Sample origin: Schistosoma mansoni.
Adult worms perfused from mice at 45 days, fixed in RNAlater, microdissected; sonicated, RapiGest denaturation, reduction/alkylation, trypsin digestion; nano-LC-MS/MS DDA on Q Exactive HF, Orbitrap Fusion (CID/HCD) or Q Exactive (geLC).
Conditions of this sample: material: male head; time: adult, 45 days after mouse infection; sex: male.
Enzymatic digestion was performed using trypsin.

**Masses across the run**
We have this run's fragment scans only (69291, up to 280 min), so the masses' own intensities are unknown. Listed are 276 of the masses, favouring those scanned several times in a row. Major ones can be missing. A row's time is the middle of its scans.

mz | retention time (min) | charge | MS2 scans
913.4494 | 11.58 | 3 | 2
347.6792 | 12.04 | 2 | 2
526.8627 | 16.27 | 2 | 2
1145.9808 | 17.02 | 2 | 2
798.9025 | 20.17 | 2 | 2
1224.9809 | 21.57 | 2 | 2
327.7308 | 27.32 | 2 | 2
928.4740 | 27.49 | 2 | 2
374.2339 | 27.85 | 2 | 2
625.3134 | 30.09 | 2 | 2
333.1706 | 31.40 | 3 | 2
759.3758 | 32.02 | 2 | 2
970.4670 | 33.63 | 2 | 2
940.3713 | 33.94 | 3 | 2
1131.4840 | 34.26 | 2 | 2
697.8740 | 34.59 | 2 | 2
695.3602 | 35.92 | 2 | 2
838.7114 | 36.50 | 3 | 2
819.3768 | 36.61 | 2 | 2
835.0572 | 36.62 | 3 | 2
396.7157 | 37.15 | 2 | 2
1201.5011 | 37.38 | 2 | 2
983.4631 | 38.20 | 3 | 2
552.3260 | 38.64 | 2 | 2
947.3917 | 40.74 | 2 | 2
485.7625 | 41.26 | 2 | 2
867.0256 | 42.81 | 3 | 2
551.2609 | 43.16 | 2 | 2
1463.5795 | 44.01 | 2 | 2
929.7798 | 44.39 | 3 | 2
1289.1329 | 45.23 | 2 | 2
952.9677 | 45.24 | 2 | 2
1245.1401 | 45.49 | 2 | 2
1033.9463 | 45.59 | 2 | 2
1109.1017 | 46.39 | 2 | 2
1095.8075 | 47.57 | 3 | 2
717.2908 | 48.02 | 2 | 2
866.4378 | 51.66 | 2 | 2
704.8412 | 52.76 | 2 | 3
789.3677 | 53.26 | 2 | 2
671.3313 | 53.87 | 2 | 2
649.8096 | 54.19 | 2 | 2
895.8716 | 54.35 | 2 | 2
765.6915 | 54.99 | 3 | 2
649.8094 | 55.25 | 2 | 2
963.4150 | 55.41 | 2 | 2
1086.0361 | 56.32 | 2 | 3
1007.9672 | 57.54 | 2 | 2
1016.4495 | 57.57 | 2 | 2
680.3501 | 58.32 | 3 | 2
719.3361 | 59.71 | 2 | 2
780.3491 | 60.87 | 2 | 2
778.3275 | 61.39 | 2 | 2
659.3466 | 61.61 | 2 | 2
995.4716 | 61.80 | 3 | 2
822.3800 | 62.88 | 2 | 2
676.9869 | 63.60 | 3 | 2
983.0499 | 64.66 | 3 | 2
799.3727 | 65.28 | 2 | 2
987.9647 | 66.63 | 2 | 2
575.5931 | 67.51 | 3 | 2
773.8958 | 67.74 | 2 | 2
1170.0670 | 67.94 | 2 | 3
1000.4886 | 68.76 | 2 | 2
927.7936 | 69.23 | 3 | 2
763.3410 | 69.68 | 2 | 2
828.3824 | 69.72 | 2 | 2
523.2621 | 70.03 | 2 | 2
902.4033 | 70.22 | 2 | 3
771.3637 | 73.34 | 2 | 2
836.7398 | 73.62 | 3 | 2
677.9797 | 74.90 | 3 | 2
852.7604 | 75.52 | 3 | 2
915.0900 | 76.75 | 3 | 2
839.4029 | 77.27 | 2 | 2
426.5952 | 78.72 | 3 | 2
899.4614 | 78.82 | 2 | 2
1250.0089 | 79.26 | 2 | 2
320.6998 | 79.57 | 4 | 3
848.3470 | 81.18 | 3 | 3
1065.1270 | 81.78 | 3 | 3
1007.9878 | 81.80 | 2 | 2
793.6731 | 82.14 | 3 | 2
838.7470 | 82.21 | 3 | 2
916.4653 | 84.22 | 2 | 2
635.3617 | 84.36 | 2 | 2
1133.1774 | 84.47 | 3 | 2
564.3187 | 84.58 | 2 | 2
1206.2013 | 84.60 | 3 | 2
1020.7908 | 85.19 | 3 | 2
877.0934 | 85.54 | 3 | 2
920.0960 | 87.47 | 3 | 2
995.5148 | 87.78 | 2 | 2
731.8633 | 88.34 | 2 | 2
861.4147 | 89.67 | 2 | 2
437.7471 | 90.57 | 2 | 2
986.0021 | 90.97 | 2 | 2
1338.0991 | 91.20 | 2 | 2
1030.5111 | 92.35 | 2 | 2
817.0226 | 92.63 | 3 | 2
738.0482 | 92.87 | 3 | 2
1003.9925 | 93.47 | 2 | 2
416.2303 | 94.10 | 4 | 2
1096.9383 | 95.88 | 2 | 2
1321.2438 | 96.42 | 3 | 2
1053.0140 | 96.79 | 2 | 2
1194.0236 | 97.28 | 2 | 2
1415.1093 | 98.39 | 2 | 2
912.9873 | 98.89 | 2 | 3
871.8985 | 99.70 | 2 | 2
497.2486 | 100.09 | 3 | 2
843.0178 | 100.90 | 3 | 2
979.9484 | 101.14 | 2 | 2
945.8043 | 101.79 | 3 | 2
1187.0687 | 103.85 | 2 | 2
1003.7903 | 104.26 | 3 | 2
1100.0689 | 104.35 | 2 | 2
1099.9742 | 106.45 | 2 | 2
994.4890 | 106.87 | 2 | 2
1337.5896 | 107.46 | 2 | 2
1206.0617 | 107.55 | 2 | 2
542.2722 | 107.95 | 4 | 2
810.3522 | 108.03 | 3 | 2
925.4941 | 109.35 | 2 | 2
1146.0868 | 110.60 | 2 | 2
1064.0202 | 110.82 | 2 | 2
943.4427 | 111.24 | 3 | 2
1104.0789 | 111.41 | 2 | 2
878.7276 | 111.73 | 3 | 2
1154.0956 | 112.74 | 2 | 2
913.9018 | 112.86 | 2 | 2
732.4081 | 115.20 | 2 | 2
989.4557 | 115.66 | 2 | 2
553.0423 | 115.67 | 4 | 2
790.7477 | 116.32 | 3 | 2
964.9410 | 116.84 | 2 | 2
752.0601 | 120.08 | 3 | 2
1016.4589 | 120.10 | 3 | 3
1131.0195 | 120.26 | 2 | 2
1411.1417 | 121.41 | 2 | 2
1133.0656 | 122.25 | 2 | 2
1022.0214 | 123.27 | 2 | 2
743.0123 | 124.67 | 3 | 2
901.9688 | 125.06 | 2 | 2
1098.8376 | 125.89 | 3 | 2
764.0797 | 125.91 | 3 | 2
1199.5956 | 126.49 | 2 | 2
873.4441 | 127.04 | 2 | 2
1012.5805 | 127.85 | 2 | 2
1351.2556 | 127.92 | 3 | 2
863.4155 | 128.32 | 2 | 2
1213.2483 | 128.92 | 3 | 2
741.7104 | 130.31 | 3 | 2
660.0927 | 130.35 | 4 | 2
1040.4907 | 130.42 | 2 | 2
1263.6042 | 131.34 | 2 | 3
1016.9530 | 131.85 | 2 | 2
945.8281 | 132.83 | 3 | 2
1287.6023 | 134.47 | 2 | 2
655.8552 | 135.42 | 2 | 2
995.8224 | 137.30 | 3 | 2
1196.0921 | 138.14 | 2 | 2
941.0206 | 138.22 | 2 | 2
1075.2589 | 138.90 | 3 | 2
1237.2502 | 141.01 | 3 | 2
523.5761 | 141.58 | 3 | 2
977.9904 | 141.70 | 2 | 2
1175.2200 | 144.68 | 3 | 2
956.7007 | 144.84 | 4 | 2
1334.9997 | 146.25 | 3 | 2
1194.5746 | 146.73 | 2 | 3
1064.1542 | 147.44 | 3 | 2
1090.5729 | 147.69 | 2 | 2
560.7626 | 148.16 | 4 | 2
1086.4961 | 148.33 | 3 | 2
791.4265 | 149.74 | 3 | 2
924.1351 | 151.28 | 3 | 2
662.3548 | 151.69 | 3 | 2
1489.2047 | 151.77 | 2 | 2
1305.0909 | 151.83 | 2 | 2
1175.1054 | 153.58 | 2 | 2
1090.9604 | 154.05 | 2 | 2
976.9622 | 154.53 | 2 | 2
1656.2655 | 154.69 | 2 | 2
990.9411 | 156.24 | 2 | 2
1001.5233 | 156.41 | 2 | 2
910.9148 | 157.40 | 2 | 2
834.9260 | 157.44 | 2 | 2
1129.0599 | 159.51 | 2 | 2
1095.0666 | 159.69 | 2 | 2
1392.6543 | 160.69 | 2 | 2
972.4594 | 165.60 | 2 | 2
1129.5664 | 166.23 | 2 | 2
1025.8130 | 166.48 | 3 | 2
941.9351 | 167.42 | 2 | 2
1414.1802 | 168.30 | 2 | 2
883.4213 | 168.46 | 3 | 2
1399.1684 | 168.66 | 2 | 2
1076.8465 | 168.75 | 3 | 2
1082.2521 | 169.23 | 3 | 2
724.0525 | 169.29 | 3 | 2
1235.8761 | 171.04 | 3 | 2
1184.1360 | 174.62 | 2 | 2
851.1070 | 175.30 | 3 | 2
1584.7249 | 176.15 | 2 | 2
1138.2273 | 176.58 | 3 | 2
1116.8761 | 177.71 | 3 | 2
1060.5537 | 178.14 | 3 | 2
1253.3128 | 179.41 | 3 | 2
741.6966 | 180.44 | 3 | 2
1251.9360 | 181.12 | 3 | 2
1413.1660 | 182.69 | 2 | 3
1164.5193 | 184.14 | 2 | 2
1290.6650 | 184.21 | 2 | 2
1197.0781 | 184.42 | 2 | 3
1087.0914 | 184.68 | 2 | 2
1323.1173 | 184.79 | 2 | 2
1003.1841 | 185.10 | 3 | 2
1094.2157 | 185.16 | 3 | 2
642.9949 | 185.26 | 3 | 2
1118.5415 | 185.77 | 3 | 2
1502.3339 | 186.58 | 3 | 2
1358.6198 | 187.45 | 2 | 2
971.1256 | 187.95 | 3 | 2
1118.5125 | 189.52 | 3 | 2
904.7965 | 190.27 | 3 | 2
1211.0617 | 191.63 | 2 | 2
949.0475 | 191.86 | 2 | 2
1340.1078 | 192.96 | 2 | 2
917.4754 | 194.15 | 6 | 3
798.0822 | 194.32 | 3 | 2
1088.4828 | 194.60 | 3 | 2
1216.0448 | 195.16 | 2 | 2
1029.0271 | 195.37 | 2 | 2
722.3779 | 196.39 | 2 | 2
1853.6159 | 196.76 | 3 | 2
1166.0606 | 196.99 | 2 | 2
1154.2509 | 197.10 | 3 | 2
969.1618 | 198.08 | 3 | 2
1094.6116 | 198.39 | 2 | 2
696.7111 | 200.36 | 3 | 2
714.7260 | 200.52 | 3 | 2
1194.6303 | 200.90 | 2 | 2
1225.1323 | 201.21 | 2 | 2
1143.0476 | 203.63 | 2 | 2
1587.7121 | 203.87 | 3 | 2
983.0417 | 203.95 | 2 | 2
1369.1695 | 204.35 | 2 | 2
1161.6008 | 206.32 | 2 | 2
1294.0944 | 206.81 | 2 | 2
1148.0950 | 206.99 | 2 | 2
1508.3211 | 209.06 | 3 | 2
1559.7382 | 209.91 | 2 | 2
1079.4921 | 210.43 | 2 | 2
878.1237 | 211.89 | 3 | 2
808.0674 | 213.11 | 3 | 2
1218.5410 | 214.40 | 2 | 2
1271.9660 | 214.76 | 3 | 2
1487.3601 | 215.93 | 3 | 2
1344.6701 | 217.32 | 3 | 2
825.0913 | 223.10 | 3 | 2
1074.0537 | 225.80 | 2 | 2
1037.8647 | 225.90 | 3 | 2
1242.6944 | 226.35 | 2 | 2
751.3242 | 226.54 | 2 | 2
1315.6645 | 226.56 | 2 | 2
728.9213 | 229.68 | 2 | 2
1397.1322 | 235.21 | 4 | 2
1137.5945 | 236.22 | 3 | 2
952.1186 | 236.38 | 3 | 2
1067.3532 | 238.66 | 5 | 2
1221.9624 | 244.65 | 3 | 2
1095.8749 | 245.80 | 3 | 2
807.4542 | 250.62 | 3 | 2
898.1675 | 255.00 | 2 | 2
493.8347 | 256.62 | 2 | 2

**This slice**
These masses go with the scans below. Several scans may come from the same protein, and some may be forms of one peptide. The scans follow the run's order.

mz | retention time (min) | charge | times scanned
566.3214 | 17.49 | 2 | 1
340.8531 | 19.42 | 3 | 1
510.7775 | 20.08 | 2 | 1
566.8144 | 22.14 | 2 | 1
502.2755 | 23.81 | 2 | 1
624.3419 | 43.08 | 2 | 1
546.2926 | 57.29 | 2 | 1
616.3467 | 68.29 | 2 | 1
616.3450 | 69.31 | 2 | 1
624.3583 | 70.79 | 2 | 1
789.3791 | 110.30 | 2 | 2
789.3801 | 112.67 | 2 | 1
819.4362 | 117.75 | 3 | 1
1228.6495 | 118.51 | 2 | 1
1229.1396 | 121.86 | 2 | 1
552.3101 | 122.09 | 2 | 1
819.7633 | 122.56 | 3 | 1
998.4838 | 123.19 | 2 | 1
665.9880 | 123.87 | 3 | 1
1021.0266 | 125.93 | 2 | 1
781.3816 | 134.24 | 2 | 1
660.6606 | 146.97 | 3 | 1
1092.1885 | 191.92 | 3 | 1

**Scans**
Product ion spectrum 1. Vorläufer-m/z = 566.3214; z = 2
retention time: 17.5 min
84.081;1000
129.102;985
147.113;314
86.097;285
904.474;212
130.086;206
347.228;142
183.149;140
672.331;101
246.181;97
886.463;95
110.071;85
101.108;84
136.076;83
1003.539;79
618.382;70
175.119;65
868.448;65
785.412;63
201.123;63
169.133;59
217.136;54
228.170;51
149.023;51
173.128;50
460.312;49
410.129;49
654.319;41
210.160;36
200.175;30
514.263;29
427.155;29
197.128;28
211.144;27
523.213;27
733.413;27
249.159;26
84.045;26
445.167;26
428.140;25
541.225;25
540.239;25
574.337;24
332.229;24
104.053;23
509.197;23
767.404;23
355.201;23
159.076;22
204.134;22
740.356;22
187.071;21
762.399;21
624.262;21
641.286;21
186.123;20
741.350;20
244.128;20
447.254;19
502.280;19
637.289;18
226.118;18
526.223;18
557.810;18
Assigned peaks:
147.11,y1+ +K
246.18,y2+ +V
347.23,y3+ +T
460.31,y4+ +I
618.38,y6+ +GT
733.41,y7+ +D
904.47,y9+ +GN
1003.54,y10+ +V
502.28,y10++
228.17,b2+ +KV
514.26,b5+ +GND
672.33,b7+ +GT
785.41,b8+ +I
886.46,b9+ +T
129.10,y1-H2O+
130.09,y1-NH3+
210.16,b2-H2O+
211.14,b2-NH3+
654.32,b7-H2O+
767.40,b8-H2O+
868.45,b9-H2O+
101.11,a1+
200.18,a2+
557.81,precursor-NH3++
84.08,immonium K-NH3
86.10,immonium L/I
Peptide: KVGNDGTITVK (99%)
From: Heat shock protein HSP60, putative (A0A3Q0KC41)

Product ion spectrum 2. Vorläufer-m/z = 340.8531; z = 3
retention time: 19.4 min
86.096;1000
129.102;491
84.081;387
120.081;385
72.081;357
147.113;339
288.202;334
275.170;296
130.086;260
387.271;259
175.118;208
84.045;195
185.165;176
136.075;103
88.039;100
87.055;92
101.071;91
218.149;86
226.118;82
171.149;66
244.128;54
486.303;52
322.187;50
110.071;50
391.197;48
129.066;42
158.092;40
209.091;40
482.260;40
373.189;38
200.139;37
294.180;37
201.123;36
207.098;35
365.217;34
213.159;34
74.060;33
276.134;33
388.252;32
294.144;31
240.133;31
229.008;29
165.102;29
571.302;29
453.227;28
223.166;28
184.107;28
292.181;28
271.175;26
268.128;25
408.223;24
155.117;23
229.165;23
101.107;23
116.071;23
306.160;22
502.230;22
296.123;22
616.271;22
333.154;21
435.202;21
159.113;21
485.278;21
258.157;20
Assigned peaks:
147.11,y1+ +K
74.06,y1++
218.15,y2+ +A
275.17,y3+ +G
388.25,y4+ +I
244.13,b2+ +DK
391.20,b3+ +F
129.10,y1-H2O+
130.09,y1-NH3+
200.14,y2-H2O+
201.12,y2-NH3+
226.12,b2-H2O+
373.19,b3-H2O+
502.23,b4-NH3+
616.27,b5-NH3+
88.04,a1+
129.07,internal GA
276.13,internal FQ
84.05,immonium Q-NH3
84.08,immonium K-NH3
86.10,immonium L/I
87.06,immonium N
101.07,immonium Q
101.11,immonium K
120.08,immonium F
Peptide: DKFQNIGAK (99%)
From: Heat shock protein HSP60, putative (A0A3Q0KC41)

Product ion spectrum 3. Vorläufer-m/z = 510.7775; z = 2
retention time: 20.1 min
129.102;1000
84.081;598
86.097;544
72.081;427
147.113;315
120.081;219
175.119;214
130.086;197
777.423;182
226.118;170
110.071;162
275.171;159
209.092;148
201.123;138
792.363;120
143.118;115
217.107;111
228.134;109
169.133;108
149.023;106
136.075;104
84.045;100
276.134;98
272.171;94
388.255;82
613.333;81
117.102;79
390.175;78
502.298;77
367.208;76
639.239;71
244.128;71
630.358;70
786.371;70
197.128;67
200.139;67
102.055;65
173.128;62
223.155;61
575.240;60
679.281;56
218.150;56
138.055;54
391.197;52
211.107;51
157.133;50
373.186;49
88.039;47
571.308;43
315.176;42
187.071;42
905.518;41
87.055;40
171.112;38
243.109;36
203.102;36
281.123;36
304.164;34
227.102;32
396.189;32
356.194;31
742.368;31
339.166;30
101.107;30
The same neutral mass as scan 2, at another charge. Shared peaks include scan 2's b2+, b3+, y1+, y2+, y3+ and y4+.
Assigned peaks:
147.11,y1+ +K
218.15,y2+ +A
275.17,y3+ +G
388.26,y4+ +I
502.30,y5+ +N
630.36,y6+ +Q
777.42,y7+ +F
905.52,y8+ +K
244.13,b2+ +DK
391.20,b3+ +F
129.10,y1-H2O+
130.09,y1-NH3+
200.14,y2-H2O+
201.12,y2-NH3+
613.33,y6-NH3+
226.12,b2-H2O+
227.10,b2-NH3+
373.19,b3-H2O+
786.37,b7-NH3+
88.04,a1+
356.19,internal QNI
390.18,internal FQN
84.05,immonium Q-NH3
84.08,immonium K-NH3
86.10,immonium L/I
87.06,immonium N
101.11,immonium K
120.08,immonium F
Peptide: DKFQNIGAK (99%)
From: Heat shock protein HSP60, putative (A0A3Q0KC41)

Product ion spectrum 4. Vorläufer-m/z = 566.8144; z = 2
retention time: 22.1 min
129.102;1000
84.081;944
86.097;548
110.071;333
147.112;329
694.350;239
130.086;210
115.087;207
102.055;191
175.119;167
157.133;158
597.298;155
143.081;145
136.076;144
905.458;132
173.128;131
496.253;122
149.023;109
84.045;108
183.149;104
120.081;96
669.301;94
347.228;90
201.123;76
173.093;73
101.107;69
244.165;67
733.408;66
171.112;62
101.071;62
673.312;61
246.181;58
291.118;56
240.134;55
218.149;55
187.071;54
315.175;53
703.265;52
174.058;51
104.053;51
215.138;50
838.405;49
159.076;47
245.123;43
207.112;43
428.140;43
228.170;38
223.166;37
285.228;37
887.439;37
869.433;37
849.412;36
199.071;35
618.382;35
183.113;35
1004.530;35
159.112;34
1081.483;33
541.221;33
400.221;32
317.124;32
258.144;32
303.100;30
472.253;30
Against scan 1, this peptide measures about 0.99 Da heavier. Recurring here: scan 1's b2+, y1+, y2+, y3+, y6+ and y7+. Shifted by that mass: that scan's b7+ to 673.31, b9+ to 887.44, y9+ to 905.46, y10+ to 1004.53.
Assigned peaks:
147.11,y1+ +K
246.18,y2+ +V
347.23,y3+ +T
618.38,y6+ +GTI
733.41,y7+ +D
905.46,y9+ +GN[Deamidated]
1004.53,y10+ +V
228.17,b2+ +KV
400.22,b4+ +GN[Deamidated]
673.31,b7+ +DGT
887.44,b9+ +IT
129.10,y1-H2O+
130.09,y1-NH3+
869.43,b9-H2O+
101.11,a1+
84.08,immonium K-NH3
86.10,immonium L/I
Peptide: KVGN[Deamidated]DGTITVK (98%)
From: Heat shock protein HSP60, putative (A0A3Q0KC41)

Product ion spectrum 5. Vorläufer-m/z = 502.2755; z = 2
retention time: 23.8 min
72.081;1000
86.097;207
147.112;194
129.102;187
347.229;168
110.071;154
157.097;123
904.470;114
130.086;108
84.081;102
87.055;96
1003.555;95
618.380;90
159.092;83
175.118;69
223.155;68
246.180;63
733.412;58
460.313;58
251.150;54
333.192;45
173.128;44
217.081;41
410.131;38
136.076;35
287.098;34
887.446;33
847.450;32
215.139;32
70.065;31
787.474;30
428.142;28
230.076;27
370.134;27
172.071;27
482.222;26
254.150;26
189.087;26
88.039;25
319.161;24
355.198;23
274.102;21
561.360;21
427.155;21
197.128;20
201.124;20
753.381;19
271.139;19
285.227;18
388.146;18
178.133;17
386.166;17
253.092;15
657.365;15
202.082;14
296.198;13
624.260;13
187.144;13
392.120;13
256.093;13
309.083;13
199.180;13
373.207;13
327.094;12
Compared with scan 1, this peptide measures about 128.09 Da lighter. The peaks in common include scan 1's y1+, y2+, y3+, y4+, y6+, y7+ and y9+. Moved by the same mass: scan 1's b5+ to 386.17 (b4+ here).
Assigned peaks:
147.11,y1+ +K
246.18,y2+ +V
347.23,y3+ +T
460.31,y4+ +I
561.36,y5+ +T
618.38,y6+ +G
733.41,y7+ +D
847.45,y8+ +N
904.47,y9+ +G
157.10,b2+ +VG
271.14,b3+ +N
386.17,b4+ +D
130.09,y1-NH3+
887.45,y9-NH3+
129.10,a2+
172.07,internal GN
173.13,internal TV-CO
187.14,internal TI-CO
197.13,internal TI-H2O
201.12,internal TV
202.08,internal ND-CO
215.14,internal TI
230.08,internal ND
256.09,internal DGT-H2O
274.10,internal DGT
287.10,internal GND
373.21,internal GTIT
388.15,internal NDGT
72.08,immonium V
84.08,immonium K-NH3
86.10,immonium L/I
87.06,immonium N
88.04,immonium D
Peptide: VGNDGTITVK (99%)
From: Heat shock protein HSP60, putative (A0A3Q0KC41)

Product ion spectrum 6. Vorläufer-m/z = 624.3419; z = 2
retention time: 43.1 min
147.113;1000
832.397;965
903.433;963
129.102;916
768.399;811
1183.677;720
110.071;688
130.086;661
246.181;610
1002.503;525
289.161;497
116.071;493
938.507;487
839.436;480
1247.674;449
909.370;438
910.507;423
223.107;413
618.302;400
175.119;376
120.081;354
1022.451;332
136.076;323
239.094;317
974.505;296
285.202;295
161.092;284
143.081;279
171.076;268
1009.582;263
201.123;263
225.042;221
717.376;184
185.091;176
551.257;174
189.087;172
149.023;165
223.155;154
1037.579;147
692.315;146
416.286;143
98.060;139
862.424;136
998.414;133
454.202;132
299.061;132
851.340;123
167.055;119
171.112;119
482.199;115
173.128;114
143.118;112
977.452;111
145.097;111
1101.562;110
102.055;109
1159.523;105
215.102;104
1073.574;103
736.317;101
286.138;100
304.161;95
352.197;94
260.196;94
Assigned peaks:
147.11,y1+ +K
246.18,y2+ +V
416.29,y4+ +AV
618.30,b6+
717.38,b7+ +V
832.40,b8+ +D
903.43,b9+ +A
1002.50,b10+ +V
1101.56,b11+ +V
129.10,y1-H2O+
130.09,y1-NH3+
1073.57,y11-H2O+
768.40,b8-CH4SO+
839.44,b9-CH4SO+
938.51,b10-CH4SO+
1037.58,b11-CH4SO+
285.20,a3+
974.51,a10+
1247.67,precursor+
286.14,internal AVD
Peptide: RGVM[Oxidation]SAVDAVVK (99%)
From: Heat shock protein HSP60, putative (A0A3Q0KC41)

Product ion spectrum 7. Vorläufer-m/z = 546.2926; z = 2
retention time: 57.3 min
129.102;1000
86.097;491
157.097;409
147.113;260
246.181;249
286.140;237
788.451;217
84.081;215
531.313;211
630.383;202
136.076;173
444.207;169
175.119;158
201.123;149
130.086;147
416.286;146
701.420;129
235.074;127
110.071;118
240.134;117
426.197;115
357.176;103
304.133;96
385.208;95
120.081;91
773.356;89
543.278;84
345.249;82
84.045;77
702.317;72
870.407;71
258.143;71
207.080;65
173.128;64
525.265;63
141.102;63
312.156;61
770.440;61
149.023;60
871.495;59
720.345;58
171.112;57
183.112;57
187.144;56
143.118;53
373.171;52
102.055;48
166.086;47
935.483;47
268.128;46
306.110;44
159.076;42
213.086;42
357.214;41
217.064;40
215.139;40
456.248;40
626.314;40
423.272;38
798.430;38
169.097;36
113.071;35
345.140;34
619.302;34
Compared with scan 6, the neutral mass is about 156.10 Da lighter. The peaks in common include that scan's y1+, y2+ and y4+.
Assigned peaks:
147.11,y1+ +K
246.18,y2+ +V
345.25,y3+ +V
416.29,y4+ +A
531.31,y5+ +D
630.38,y6+ +V
701.42,y7+ +A
788.45,y8+ +S
935.48,y9+ +M[Oxidation]
157.10,b2+ +GV
304.13,b3+ +M[Oxidation]
130.09,y1-NH3+
770.44,y8-H2O+
240.13,b3-CH4SO+
129.10,a2+
143.12,internal AV-CO
159.08,internal SA
171.11,internal AV
207.08,internal M[Oxidation]S-CO
217.06,internal M[Oxidation]S-H2O
235.07,internal M[Oxidation]S
258.14,internal SAV
286.14,internal AVD
306.11,internal M[Oxidation]SA
357.18,internal AVDA
373.17,internal SAVD
385.21,internal VDAV
84.08,immonium K-NH3
Peptide: GVM[Oxidation]SAVDAVVK (99%)
From: Heat shock protein HSP60, putative (A0A3Q0KC41)
Probably mixed in: KTEPDVVPAGSYYGR (3+, m/z 546.94): y1+ 175.12, b4+ 456.25, y6+ 702.32, y7+ 773.36, y8+ 870.41

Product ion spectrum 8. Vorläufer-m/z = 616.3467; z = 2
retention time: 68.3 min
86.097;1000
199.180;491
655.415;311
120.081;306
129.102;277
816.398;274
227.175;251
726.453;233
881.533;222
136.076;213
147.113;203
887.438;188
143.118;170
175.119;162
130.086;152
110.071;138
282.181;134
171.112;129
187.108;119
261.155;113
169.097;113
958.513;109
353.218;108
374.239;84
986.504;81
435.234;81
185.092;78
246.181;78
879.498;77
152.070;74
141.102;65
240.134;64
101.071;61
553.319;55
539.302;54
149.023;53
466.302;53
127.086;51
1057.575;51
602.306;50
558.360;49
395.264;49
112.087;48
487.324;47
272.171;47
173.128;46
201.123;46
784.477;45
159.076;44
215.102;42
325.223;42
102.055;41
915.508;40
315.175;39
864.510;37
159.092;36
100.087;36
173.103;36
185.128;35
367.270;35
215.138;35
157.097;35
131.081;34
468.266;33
Compared with scan 6, the neutral mass is about 15.99 Da lighter. Shared peaks include that scan's y1+ and y2+. Shifted by that mass: scan 6's b6+ to 602.31, b8+ to 816.40, b9+ to 887.44, b10+ to 986.50.
Assigned peaks:
147.11,y1+ +K
246.18,y2+ +V
602.31,b6+
816.40,b8+ +VD
887.44,b9+ +A
986.50,b10+ +V
129.10,y1-H2O+
130.09,y1-NH3+
1057.58,y11-H2O+
958.51,a10+
112.09,immonium R-NH3
Peptide: RGVMSAVDAVVK (90%)
From: Heat shock protein HSP60, putative (A0A3Q0KC41)

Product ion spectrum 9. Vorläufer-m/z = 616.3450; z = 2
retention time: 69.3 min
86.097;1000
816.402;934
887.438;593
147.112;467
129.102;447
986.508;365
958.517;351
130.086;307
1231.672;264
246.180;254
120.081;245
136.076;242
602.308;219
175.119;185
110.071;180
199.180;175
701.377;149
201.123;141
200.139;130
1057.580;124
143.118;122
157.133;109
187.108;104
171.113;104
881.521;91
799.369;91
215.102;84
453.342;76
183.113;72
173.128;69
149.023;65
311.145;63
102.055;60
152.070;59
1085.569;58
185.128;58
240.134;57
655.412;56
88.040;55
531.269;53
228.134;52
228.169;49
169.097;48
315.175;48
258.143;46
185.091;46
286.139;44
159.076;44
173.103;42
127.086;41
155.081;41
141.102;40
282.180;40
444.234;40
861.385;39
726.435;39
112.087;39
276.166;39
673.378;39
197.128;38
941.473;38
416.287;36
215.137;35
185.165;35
Same precursor as scan 8. Shared peaks include scan 8's b6+, b8+, b9+, b10+, y1+ and y2+.
Assigned peaks:
147.11,y1+ +K
246.18,y2+ +V
416.29,y4+ +AV
444.23,b4+
531.27,b5+ +S
602.31,b6+ +A
701.38,b7+ +V
816.40,b8+ +D
887.44,b9+ +A
986.51,b10+ +V
1085.57,b11+ +V
129.10,y1-H2O+
130.09,y1-NH3+
228.17,y2-H2O+
1057.58,y11-H2O+
799.37,b8-NH3+
673.38,a7+
958.52,a10+
1231.67,precursor+
240.13,internal SAV-H2O
258.14,internal SAV
286.14,internal AVD
88.04,immonium D
112.09,immonium R-NH3
Peptide: RGVMSAVDAVVK (99%)
From: Heat shock protein HSP60, putative (A0A3Q0KC41)

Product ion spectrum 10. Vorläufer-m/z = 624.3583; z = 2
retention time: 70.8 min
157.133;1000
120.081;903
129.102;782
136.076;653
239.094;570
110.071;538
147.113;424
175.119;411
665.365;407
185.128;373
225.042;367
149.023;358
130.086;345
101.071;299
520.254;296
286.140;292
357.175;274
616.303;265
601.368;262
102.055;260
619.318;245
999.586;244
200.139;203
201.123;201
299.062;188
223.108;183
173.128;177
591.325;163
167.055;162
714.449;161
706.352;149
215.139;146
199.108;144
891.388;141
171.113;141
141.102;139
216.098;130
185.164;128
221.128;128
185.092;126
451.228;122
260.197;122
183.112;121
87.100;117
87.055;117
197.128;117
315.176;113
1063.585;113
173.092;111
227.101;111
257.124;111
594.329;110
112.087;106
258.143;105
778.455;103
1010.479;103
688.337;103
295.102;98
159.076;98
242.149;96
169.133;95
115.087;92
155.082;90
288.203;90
Assigned peaks:
147.11,y1+ +K
594.33,y5+
665.37,y6+ +A
778.46,y7+ +I
1063.59,y10+ +GDL
185.13,b2+ +AI
242.15,b3+ +G
357.18,b4+ +D
129.10,y1-H2O+
130.09,y1-NH3+
601.37,y6-CH4SO+
714.45,y7-CH4SO+
999.59,y10-CH4SO+
157.13,a2+
286.14,internal IGD
Peptide: AIGDLIATAM[Oxidation]KK (90%)
From: Heat shock protein HSP60, putative (A0A3Q0KC41)

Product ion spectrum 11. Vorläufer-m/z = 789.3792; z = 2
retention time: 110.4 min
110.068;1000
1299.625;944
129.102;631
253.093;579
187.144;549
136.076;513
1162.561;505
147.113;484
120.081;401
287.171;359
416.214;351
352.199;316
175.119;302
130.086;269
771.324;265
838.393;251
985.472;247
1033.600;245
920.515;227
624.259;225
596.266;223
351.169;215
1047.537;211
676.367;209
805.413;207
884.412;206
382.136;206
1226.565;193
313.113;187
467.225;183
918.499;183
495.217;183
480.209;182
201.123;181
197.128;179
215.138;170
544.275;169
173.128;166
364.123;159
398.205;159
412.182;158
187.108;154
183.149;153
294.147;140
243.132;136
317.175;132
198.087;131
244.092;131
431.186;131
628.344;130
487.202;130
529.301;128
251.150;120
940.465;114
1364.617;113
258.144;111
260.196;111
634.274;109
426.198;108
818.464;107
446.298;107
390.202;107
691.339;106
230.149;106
Assigned peaks:
147.11,y1+ +K
294.15,y2+ +M[Oxidation]
351.17,y3+ +G
480.21,y4+ +E
1226.57,y10+
215.14,b2+ +TL
352.20,b3+ +H
467.23,b4+ +D
596.27,b5+ +E
838.39,b7+ +LE
129.10,y1-H2O+
130.09,y1-NH3+
230.15,y2-CH4SO+
287.17,y3-CH4SO+
416.21,y4-CH4SO+
676.37,y6-CH4SO+
805.41,y7-CH4SO+
426.20,y7-H2O++
1047.54,y9-CH4SO+
1162.56,y10-CH4SO+
1299.63,y11-CH4SO+
197.13,b2-H2O+
691.34,b6-H2O+
187.14,a2+
364.12,internal HDE-H2O
382.14,internal HDE
390.20,internal LEF
487.20,internal DELE
495.22,internal LHDE
120.08,immonium F
Peptide: TLHDELEFIEGM[Oxidation]K (99%)
From: Heat shock protein HSP60, putative (A0A3Q0KC41)

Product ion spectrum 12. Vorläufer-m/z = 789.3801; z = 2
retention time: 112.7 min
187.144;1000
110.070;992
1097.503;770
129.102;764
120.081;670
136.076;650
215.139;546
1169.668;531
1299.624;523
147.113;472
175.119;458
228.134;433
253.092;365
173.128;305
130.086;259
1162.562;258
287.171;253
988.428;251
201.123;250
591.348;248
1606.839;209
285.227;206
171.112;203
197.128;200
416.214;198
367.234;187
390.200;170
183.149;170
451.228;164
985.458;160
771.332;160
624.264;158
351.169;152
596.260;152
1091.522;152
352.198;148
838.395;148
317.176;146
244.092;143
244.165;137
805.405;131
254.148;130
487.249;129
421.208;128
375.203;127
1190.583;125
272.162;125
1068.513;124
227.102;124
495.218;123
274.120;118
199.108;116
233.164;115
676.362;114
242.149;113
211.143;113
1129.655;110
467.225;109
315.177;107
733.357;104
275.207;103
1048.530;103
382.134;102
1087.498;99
Same precursor as scan 11, but 2 min later. Shared peaks include scan 11's b2+, b3+, b4+, b5+, b7+, y1+ and y3+.
Assigned peaks:
147.11,y1+ +K
351.17,y3+ +GM[Oxidation]
215.14,b2+ +TL
352.20,b3+ +H
467.23,b4+ +D
596.26,b5+ +E
838.40,b7+ +LE
985.46,b8+ +F
129.10,y1-H2O+
130.09,y1-NH3+
287.17,y3-CH4SO+
416.21,y4-CH4SO+
676.36,y6-CH4SO+
805.41,y7-CH4SO+
1162.56,y10-CH4SO+
1299.62,y11-CH4SO+
197.13,b2-H2O+
187.14,a2+
382.13,internal HDE
390.20,internal LEF
495.22,internal LHDE
110.07,immonium H
120.08,immonium F
Peptide: TLHDELEFIEGM[Oxidation]K (99%)
From: Heat shock protein HSP60, putative (A0A3Q0KC41)

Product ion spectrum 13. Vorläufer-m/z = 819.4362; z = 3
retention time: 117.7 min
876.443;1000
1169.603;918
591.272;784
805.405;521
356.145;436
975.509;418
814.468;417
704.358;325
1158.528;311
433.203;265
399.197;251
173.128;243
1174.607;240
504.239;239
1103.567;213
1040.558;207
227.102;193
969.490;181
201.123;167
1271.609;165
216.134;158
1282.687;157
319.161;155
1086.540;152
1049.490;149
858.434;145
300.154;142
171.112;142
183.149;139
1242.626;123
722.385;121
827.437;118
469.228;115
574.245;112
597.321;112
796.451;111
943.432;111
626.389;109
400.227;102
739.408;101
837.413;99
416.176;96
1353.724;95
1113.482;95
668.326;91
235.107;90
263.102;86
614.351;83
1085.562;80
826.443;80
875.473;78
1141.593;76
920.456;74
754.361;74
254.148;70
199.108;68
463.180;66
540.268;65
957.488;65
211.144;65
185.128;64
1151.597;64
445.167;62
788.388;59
Assigned peaks:
319.16,y3+ +GDK
433.20,y4+ +N
504.24,y5+ +A
591.27,y6+ +S
704.36,y7+ +I
805.41,y8+ +T
876.44,y9+ +A
975.51,y10+ +V
1103.57,y11+ +Q
1174.61,y12+ +A
201.12,b2+ +SL
626.39,b6+
814.47,b8+ +ST
1040.56,b10+ +PE
1169.60,b11+ +E
1282.69,b12+ +I
1353.72,b13+ +A
826.44,b16++ +QVA
416.18,y4-NH3+
574.25,y6-NH3+
858.43,y9-H2O+
1085.56,y11-H2O+
1086.54,y11-NH3+
796.45,b8-H2O+
1151.60,b11-H2O+
173.13,a2+
171.11,internal VA
183.15,internal PI-CO
185.13,internal IA
199.11,internal TP
211.14,internal PI
216.13,internal SK
227.10,internal PE
356.15,internal PEE
469.23,internal PEEI
540.27,internal PEEIA
668.33,internal PEEIAQ
Peptide: SLSKPISTPEEIAQVATISANGDK (99%)
From: Heat shock protein HSP60, putative (A0A3Q0KC41)

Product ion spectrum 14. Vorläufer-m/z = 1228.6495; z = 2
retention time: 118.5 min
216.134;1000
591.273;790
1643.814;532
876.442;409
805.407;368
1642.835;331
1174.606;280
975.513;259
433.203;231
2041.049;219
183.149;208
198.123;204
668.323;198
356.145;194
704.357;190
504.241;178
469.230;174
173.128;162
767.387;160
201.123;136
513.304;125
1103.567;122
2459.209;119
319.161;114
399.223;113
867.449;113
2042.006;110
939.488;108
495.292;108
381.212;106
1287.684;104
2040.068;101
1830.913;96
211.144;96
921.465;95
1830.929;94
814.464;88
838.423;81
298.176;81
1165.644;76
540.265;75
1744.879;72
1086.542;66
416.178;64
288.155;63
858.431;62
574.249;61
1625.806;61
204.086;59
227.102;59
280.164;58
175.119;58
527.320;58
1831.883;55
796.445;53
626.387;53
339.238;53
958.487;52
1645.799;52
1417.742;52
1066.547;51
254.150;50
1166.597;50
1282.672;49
The same neutral mass as scan 13, at another charge. Recurring here: scan 13's y5+, y6+, y7+, y8+, y9+, y10+, y11+ and y12+.
Assigned peaks:
319.16,y3+ +GDK
433.20,y4+ +N
504.24,y5+ +A
591.27,y6+ +S
704.36,y7+ +I
805.41,y8+ +T
876.44,y9+ +A
975.51,y10+ +V
1103.57,y11+ +Q
1174.61,y12+ +A
1287.68,y13+ +I
1642.84,y16+ +PEE
1830.91,y18+ +ST
2041.05,y20+ +PI
201.12,b2+ +SL
288.16,b3+ +S
513.30,b5+ +KP
626.39,b6+ +I
814.46,b8+ +ST
416.18,y4-NH3+
574.25,y6-NH3+
858.43,y9-H2O+
958.49,y10-NH3+
1086.54,y11-NH3+
1625.81,y16-NH3+
399.22,b4-NH3+
495.29,b5-H2O+
173.13,a2+
183.15,internal PI-CO
198.12,internal SK-H2O
211.14,internal PI
216.13,internal SK
227.10,internal PE
280.16,internal PIS-H2O
298.18,internal PIS
339.24,internal KPI
356.15,internal PEE
469.23,internal PEEI
540.27,internal PEEIA
668.32,internal PEEIAQ
Peptide: SLSKPISTPEEIAQVATISANGDK (99%)
From: Heat shock protein HSP60, putative (A0A3Q0KC41)

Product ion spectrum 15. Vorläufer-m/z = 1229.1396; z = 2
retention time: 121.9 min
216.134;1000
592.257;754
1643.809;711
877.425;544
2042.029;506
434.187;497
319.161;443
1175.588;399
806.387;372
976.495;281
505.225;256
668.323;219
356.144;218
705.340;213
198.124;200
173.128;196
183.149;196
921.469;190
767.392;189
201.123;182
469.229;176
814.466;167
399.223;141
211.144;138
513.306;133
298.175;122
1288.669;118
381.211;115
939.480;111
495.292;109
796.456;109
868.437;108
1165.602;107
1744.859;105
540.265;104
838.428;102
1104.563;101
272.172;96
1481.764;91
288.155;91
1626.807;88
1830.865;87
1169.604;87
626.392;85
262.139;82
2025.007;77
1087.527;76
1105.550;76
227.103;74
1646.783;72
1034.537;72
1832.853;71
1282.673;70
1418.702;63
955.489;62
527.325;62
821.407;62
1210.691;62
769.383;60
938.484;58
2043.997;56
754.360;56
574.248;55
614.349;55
Compared with scan 13, the neutral mass is about 0.98 Da heavier. Recurring here: that scan's b2+, b6+, b8+, b11+ and y3+. Shifted by that mass: that scan's y4+ to 434.19, y5+ to 505.23, y6+ to 592.26, y7+ to 705.34, y8+ to 806.39.
Assigned peaks:
262.14,y2+ +DK
319.16,y3+ +G
434.19,y4+ +N[Deamidated]
505.23,y5+ +A
592.26,y6+ +S
705.34,y7+ +I
806.39,y8+ +T
877.43,y9+ +A
976.50,y10+ +V
1175.59,y12+ +AQ
1288.67,y13+ +I
1643.81,y16+ +PEE
1744.86,y17+ +T
2042.03,y20+ +PIS
201.12,b2+ +SL
288.16,b3+ +S
513.31,b5+ +KP
626.39,b6+ +I
814.47,b8+ +ST
1169.60,b11+ +PEE
574.25,y6-H2O+
1087.53,y11-NH3+
2025.01,y20-NH3+
399.22,b4-NH3+
495.29,b5-H2O+
796.46,b8-H2O+
173.13,a2+
183.15,internal PI-CO
198.12,internal SK-H2O
211.14,internal PI
216.13,internal SK
227.10,internal PE
298.18,internal PIS
356.14,internal PEE
469.23,internal PEEI
540.27,internal PEEIA
668.32,internal PEEIAQ
Peptide: SLSKPISTPEEIAQVATISAN[Deamidated]GDK (99%)
From: Heat shock protein HSP60, putative (A0A3Q0KC41)

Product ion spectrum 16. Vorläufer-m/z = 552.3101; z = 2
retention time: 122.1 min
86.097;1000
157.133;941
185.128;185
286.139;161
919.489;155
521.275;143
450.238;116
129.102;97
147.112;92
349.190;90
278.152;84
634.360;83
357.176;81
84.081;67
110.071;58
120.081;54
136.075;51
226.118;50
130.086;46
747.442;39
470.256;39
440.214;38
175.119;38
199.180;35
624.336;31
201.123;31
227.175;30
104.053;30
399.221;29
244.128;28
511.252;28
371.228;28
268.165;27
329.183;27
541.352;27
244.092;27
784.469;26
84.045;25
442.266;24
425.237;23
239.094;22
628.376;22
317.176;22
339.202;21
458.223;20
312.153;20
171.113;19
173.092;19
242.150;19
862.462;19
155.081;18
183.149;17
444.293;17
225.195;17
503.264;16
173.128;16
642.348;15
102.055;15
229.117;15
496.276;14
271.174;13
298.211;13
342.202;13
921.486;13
Against scan 10, this peptide measures about 144.10 Da lighter. Shared peaks include that scan's b2+, b3+, b4+ and y1+. Moved by the same mass: that scan's y5+ to 450.24 (y4+ here), y6+ to 521.28 (y5+ here), y7+ to 634.36 (y6+ here), y10+ to 919.49 (y9+ here).
Assigned peaks:
147.11,y1+ +K
278.15,y2+ +M
349.19,y3+ +A
450.24,y4+ +T
521.28,y5+ +A
634.36,y6+ +I
747.44,y7+ +L
862.46,y8+ +D
919.49,y9+ +G
185.13,b2+ +AI
242.15,b3+ +G
357.18,b4+ +D
470.26,b5+ +L
129.10,y1-H2O+
130.09,y1-NH3+
503.26,y5-H2O+
157.13,a2+
329.18,a4+
442.27,a5+
155.08,internal AT-H2O
171.11,internal IG
173.09,internal AT
199.18,internal LI-CO
201.12,internal DL-CO
226.12,internal ATA-H2O
227.18,internal LI
229.12,internal DL
244.13,internal ATA
286.14,internal IGD
298.21,internal LIA
342.20,internal DLI
399.22,internal IGDL
84.08,immonium K-NH3
86.10,immonium L/I
104.05,immonium M
Peptide: AIGDLIATAMK (99%)
From: Heat shock protein HSP60, putative (A0A3Q0KC41)

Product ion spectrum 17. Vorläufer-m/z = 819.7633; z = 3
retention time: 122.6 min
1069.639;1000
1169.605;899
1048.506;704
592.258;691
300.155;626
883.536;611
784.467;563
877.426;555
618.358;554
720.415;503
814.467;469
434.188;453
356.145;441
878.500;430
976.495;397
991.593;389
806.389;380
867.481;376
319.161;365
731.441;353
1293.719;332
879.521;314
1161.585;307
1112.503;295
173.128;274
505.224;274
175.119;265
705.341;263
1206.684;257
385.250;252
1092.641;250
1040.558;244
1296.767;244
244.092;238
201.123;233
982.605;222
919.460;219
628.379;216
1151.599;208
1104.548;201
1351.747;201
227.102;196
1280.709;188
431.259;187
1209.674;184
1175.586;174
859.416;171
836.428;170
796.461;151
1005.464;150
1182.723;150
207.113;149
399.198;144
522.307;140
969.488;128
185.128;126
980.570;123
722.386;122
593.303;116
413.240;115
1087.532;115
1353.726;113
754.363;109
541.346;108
The same neutral mass as scan 15, at another charge. Shared peaks include scan 15's y4+, y5+, y6+, y7+, y8+, y9+, y10+ and y12+.
Assigned peaks:
319.16,y3+ +GDK
434.19,y4+ +N[Deamidated]
505.22,y5+ +A
592.26,y6+ +S
705.34,y7+ +I
806.39,y8+ +T
877.43,y9+ +A
976.50,y10+ +V
1104.55,y11+ +Q
1175.59,y12+ +A
201.12,b2+ +SL
814.47,b8+
1040.56,b10+ +PE
1169.61,b11+ +E
1353.73,b13+ +IA
859.42,y9-H2O+
1087.53,y11-NH3+
796.46,b8-H2O+
1151.60,b11-H2O+
173.13,a2+
244.09,internal AN[Deamidated]G
356.15,internal PEE
Peptide: SLSKPISTPEEIAQVATISAN[Deamidated]GDK (99%)
From: Heat shock protein HSP60, putative (A0A3Q0KC41)

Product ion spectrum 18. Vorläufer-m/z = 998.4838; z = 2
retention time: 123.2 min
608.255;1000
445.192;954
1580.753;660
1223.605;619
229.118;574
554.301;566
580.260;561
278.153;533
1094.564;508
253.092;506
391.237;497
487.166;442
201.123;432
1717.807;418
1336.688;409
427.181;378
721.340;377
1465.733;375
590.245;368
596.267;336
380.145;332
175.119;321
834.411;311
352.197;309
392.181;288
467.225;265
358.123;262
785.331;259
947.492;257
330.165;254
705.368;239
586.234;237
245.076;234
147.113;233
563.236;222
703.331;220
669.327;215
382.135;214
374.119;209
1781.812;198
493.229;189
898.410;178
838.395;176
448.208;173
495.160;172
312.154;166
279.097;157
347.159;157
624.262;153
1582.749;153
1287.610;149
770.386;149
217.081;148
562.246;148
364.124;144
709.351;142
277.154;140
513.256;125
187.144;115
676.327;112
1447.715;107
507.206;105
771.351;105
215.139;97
Compared with scan 12, this peptide measures about 418.21 Da heavier. Shared peaks include that scan's b2+, b3+, b4+, b5+ and b7+.
Assigned peaks:
175.12,y1+ +R
898.41,y7+
1287.61,y10+ +EFI
1781.81,y14+
215.14,b2+ +TL
352.20,b3+ +H
467.23,b4+ +D
596.27,b5+ +E
709.35,b6+ +L
838.40,b7+ +E
493.23,b8++ +F
705.37,y6-CH4SO+
834.41,y7-CH4SO+
947.49,y8-CH4SO+
1094.56,y9-CH4SO+
1223.61,y10-CH4SO+
1336.69,y11-CH4SO+
1465.73,y12-CH4SO+
1580.75,y13-CH4SO+
1717.81,y14-CH4SO+
187.14,a2+
Peptide: TLHDELEFIEGM[Oxidation]KFDR (90%)
From: Heat shock protein HSP60, putative (A0A3Q0KC41)

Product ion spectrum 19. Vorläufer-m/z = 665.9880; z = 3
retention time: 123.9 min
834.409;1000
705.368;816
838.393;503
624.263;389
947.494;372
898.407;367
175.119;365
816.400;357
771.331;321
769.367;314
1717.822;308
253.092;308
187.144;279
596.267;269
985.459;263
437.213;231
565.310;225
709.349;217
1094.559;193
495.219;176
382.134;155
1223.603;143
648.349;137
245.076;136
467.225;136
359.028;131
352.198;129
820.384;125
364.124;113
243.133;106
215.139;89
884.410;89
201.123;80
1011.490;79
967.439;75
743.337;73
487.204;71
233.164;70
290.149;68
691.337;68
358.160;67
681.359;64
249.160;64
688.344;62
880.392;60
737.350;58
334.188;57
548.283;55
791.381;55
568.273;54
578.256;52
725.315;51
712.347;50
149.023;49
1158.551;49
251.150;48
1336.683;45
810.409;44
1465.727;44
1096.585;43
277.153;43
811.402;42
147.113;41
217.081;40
Same neutral mass as scan 18, in a different charge state. The peaks in common include scan 18's b2+, b3+, b4+, b5+, b6+, b7+, y1+ and y7+.
Assigned peaks:
175.12,y1+ +R
290.15,y2+ +D
437.21,y3+ +F
565.31,y4+ +K
712.35,y5+ +M[Oxidation]
769.37,y6+ +G
898.41,y7+ +E
1011.49,y8+ +I
1158.55,y9+ +F
215.14,b2+ +TL
352.20,b3+ +H
467.23,b4+ +D
596.27,b5+ +E
709.35,b6+ +L
838.39,b7+ +E
985.46,b8+ +F
548.28,y4-NH3+
648.35,y5-CH4SO+
705.37,y6-CH4SO+
834.41,y7-CH4SO+
880.39,y7-H2O+
947.49,y8-CH4SO+
1094.56,y9-CH4SO+
1223.60,y10-CH4SO+
1336.68,y11-CH4SO+
1465.73,y12-CH4SO+
1717.82,y14-CH4SO+
334.19,b3-H2O+
578.26,b5-H2O+
691.34,b6-H2O+
820.38,b7-H2O+
187.14,a2+
568.27,a5+
681.36,a6+
358.16,internal DEL
364.12,internal HDE-H2O
382.13,internal HDE
487.20,internal DELE
495.22,internal LHDE
Peptide: TLHDELEFIEGM[Oxidation]KFDR (99%)
From: Heat shock protein HSP60, putative (A0A3Q0KC41)

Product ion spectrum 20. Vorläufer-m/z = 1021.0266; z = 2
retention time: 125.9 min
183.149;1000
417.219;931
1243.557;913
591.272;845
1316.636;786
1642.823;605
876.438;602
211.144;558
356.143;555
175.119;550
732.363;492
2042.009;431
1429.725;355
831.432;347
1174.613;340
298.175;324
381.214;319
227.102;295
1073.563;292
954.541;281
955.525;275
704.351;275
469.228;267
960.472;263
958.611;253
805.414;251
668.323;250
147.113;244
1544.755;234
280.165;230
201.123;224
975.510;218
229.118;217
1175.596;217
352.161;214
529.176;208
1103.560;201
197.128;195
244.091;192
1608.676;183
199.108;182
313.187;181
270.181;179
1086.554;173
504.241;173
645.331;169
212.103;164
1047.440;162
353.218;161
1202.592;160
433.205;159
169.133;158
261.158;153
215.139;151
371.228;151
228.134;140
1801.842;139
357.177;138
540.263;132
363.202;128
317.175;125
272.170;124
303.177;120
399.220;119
Against scan 14, this peptide measures about 415.25 Da lighter. Shared peaks include scan 14's y6+, y7+, y8+, y9+, y10+, y11+, y12+ and y16+. Moved by the same mass: scan 14's b6+ to 211.14 (b2+ here), b8+ to 399.22 (b4+ here).
Assigned peaks:
147.11,y1+ +K
433.21,y4+ +NGD
504.24,y5+ +A
591.27,y6+ +S
704.35,y7+ +I
805.41,y8+ +T
876.44,y9+ +A
975.51,y10+ +V
1103.56,y11+ +Q
1174.61,y12+ +A
1642.82,y16+
211.14,b2+ +PI
298.18,b3+ +S
399.22,b4+ +T
1086.55,y11-NH3+
280.17,b3-H2O+
381.21,b4-H2O+
183.15,a2+
270.18,a3+
371.23,a4+
313.19,internal IAQ
356.14,internal PEE
469.23,internal PEEI
540.26,internal PEEIA
668.32,internal PEEIAQ
Peptide: PISTPEEIAQVATISANGDK (99%)
From: Heat shock protein HSP60, putative (A0A3Q0KC41)

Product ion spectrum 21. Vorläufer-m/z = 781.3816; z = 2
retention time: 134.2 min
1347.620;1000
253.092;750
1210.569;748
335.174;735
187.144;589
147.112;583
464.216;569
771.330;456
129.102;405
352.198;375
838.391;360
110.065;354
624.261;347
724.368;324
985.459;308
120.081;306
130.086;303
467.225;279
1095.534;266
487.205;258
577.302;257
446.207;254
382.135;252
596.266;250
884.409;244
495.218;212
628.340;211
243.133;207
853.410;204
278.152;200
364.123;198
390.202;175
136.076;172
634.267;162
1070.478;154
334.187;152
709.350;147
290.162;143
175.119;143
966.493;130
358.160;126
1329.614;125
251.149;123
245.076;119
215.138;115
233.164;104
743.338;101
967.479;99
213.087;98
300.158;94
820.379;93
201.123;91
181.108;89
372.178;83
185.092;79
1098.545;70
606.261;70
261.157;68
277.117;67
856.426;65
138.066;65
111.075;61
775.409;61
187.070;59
Against scan 11, this peptide measures about 16.00 Da lighter. The peaks in common include that scan's b2+, b3+, b4+, b5+, b7+ and y1+. Moved by the same mass: that scan's y2+ to 278.15, y3+ to 335.17, y4+ to 464.22, y10+ to 1210.57.
Assigned peaks:
147.11,y1+ +K
278.15,y2+ +M
335.17,y3+ +G
464.22,y4+ +E
577.30,y5+ +I
724.37,y6+ +F
853.41,y7+ +E
966.49,y8+ +L
1095.53,y9+ +E
1210.57,y10+ +D
1347.62,y11+ +H
215.14,b2+ +TL
352.20,b3+ +H
467.23,b4+ +D
596.27,b5+ +E
709.35,b6+ +L
838.39,b7+ +E
985.46,b8+ +F
1098.55,b9+ +I
129.10,y1-H2O+
130.09,y1-NH3+
446.21,y4-H2O+
1329.61,y11-H2O+
334.19,b3-H2O+
820.38,b7-H2O+
187.14,a2+
187.07,internal EG
233.16,internal FI-CO
243.13,internal EL
245.08,internal DE
251.15,internal LH
253.09,internal HD
261.16,internal FI
277.12,internal EF
358.16,internal DEL
364.12,internal HDE-H2O
372.18,internal ELE
382.14,internal HDE
390.20,internal LEF
487.21,internal DELE
495.22,internal LHDE
120.08,immonium F
Peptide: TLHDELEFIEGMK (99%)
From: Heat shock protein HSP60, putative (A0A3Q0KC41)

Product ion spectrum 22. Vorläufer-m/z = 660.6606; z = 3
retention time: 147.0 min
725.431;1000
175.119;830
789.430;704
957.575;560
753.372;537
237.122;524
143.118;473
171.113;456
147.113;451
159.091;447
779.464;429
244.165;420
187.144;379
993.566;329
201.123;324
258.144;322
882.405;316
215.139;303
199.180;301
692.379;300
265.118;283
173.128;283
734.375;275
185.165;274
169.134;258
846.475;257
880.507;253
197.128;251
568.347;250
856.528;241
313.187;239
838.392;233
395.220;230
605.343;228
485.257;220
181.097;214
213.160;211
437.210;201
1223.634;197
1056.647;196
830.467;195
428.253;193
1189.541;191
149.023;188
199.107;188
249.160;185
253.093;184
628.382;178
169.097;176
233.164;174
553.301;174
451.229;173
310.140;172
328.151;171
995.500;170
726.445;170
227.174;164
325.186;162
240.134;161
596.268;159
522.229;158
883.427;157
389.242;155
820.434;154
Compared with scan 19, this peptide measures about 15.98 Da lighter. Shared peaks include scan 19's b2+, b5+, b7+, y1+ and y3+. Shifted by that mass: scan 19's y6+ to 753.37, y7+ to 882.41, y8+ to 995.50.
Assigned peaks:
175.12,y1+ +R
437.21,y3+ +FD
753.37,y6+ +GMK
882.41,y7+ +E
995.50,y8+ +I
215.14,b2+ +TL
596.27,b5+ +HDE
838.39,b7+ +LE
197.13,b2-H2O+
187.14,a2+
Peptide: TLHDELEFIEGMKFDR (90%)
From: Heat shock protein HSP60, putative (A0A3Q0KC41)

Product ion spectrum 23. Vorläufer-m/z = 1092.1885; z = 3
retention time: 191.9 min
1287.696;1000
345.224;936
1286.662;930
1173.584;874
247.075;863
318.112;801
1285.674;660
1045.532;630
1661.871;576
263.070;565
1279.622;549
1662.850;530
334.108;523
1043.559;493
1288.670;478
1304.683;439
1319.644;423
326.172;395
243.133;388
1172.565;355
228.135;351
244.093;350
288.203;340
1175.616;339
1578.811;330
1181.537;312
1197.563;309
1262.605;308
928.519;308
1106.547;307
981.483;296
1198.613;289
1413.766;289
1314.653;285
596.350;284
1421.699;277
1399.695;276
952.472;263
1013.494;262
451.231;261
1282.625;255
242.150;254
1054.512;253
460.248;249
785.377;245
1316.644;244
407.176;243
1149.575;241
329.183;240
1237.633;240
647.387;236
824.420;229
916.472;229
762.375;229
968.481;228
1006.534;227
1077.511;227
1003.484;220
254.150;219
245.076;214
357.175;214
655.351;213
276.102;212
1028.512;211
Assigned peaks:
345.22,y3+ +LGR
460.25,y4+ +D
928.52,y8+
1043.56,y9+ +D
1285.67,y11+ +LE
1413.77,y12+ +K
1077.51,y18++
1421.70,y26++
263.07,b2+ +DM[Oxidation]
334.11,b3+ +A
1172.57,b13-CH4SO+
Peptide: DM[Oxidation]AVGTGGIVFGDEADM[Oxidation]YKLEDVQLQDLGR (90%)
From: a variant or close relative of Heat shock protein HSP60, putative (A0A3Q0KC41)

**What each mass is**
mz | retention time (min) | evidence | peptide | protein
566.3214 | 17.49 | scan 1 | KVGNDGTITVK | Heat shock protein HSP60, putative (A0A3Q0KC41)
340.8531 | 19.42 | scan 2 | DKFQNIGAK | Heat shock protein HSP60, putative (A0A3Q0KC41)
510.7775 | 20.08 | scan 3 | DKFQNIGAK | Heat shock protein HSP60, putative (A0A3Q0KC41)
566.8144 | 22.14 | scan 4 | KVGN[Deamidated]DGTITVK | Heat shock protein HSP60, putative (A0A3Q0KC41)
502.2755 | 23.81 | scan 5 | VGNDGTITVK | Heat shock protein HSP60, putative (A0A3Q0KC41)
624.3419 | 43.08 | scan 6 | RGVM[Oxidation]SAVDAVVK | Heat shock protein HSP60, putative (A0A3Q0KC41)
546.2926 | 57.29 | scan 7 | GVM[Oxidation]SAVDAVVK | Heat shock protein HSP60, putative (A0A3Q0KC41)
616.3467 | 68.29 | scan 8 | RGVMSAVDAVVK | Heat shock protein HSP60, putative (A0A3Q0KC41)
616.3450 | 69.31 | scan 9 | RGVMSAVDAVVK | Heat shock protein HSP60, putative (A0A3Q0KC41)
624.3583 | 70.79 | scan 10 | AIGDLIATAM[Oxidation]KK | Heat shock protein HSP60, putative (A0A3Q0KC41)
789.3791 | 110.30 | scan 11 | TLHDELEFIEGM[Oxidation]K | Heat shock protein HSP60, putative (A0A3Q0KC41)
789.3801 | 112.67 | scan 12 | TLHDELEFIEGM[Oxidation]K | Heat shock protein HSP60, putative (A0A3Q0KC41)
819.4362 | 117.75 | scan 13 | SLSKPISTPEEIAQVATISANGDK | Heat shock protein HSP60, putative (A0A3Q0KC41)
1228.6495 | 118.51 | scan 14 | SLSKPISTPEEIAQVATISANGDK | Heat shock protein HSP60, putative (A0A3Q0KC41)
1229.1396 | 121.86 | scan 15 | SLSKPISTPEEIAQVATISAN[Deamidated]GDK | Heat shock protein HSP60, putative (A0A3Q0KC41)
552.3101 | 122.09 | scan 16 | AIGDLIATAMK | Heat shock protein HSP60, putative (A0A3Q0KC41)
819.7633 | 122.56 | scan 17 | SLSKPISTPEEIAQVATISAN[Deamidated]GDK | Heat shock protein HSP60, putative (A0A3Q0KC41)
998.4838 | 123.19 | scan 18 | TLHDELEFIEGM[Oxidation]KFDR | Heat shock protein HSP60, putative (A0A3Q0KC41)
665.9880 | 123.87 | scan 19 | TLHDELEFIEGM[Oxidation]KFDR | Heat shock protein HSP60, putative (A0A3Q0KC41)
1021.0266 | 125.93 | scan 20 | PISTPEEIAQVATISANGDK | Heat shock protein HSP60, putative (A0A3Q0KC41)
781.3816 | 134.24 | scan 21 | TLHDELEFIEGMK | Heat shock protein HSP60, putative (A0A3Q0KC41)
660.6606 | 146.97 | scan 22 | TLHDELEFIEGMKFDR | Heat shock protein HSP60, putative (A0A3Q0KC41)
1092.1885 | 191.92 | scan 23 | DM[Oxidation]AVGTGGIVFGDEADM[Oxidation]YKLEDVQLQDLGR | a variant or close relative of Heat shock protein HSP60, putative (A0A3Q0KC41)

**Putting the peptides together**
- Scans 1, 2, 3, 4, 5, 6, 7, 8, 9, 10, 11, 12, 13, 14, 15, 16, 17, 18, 19, 20, 21, 22 and 23: 12 peptides of Heat shock protein HSP60, putative (A0A3Q0KC41) or of its close relatives.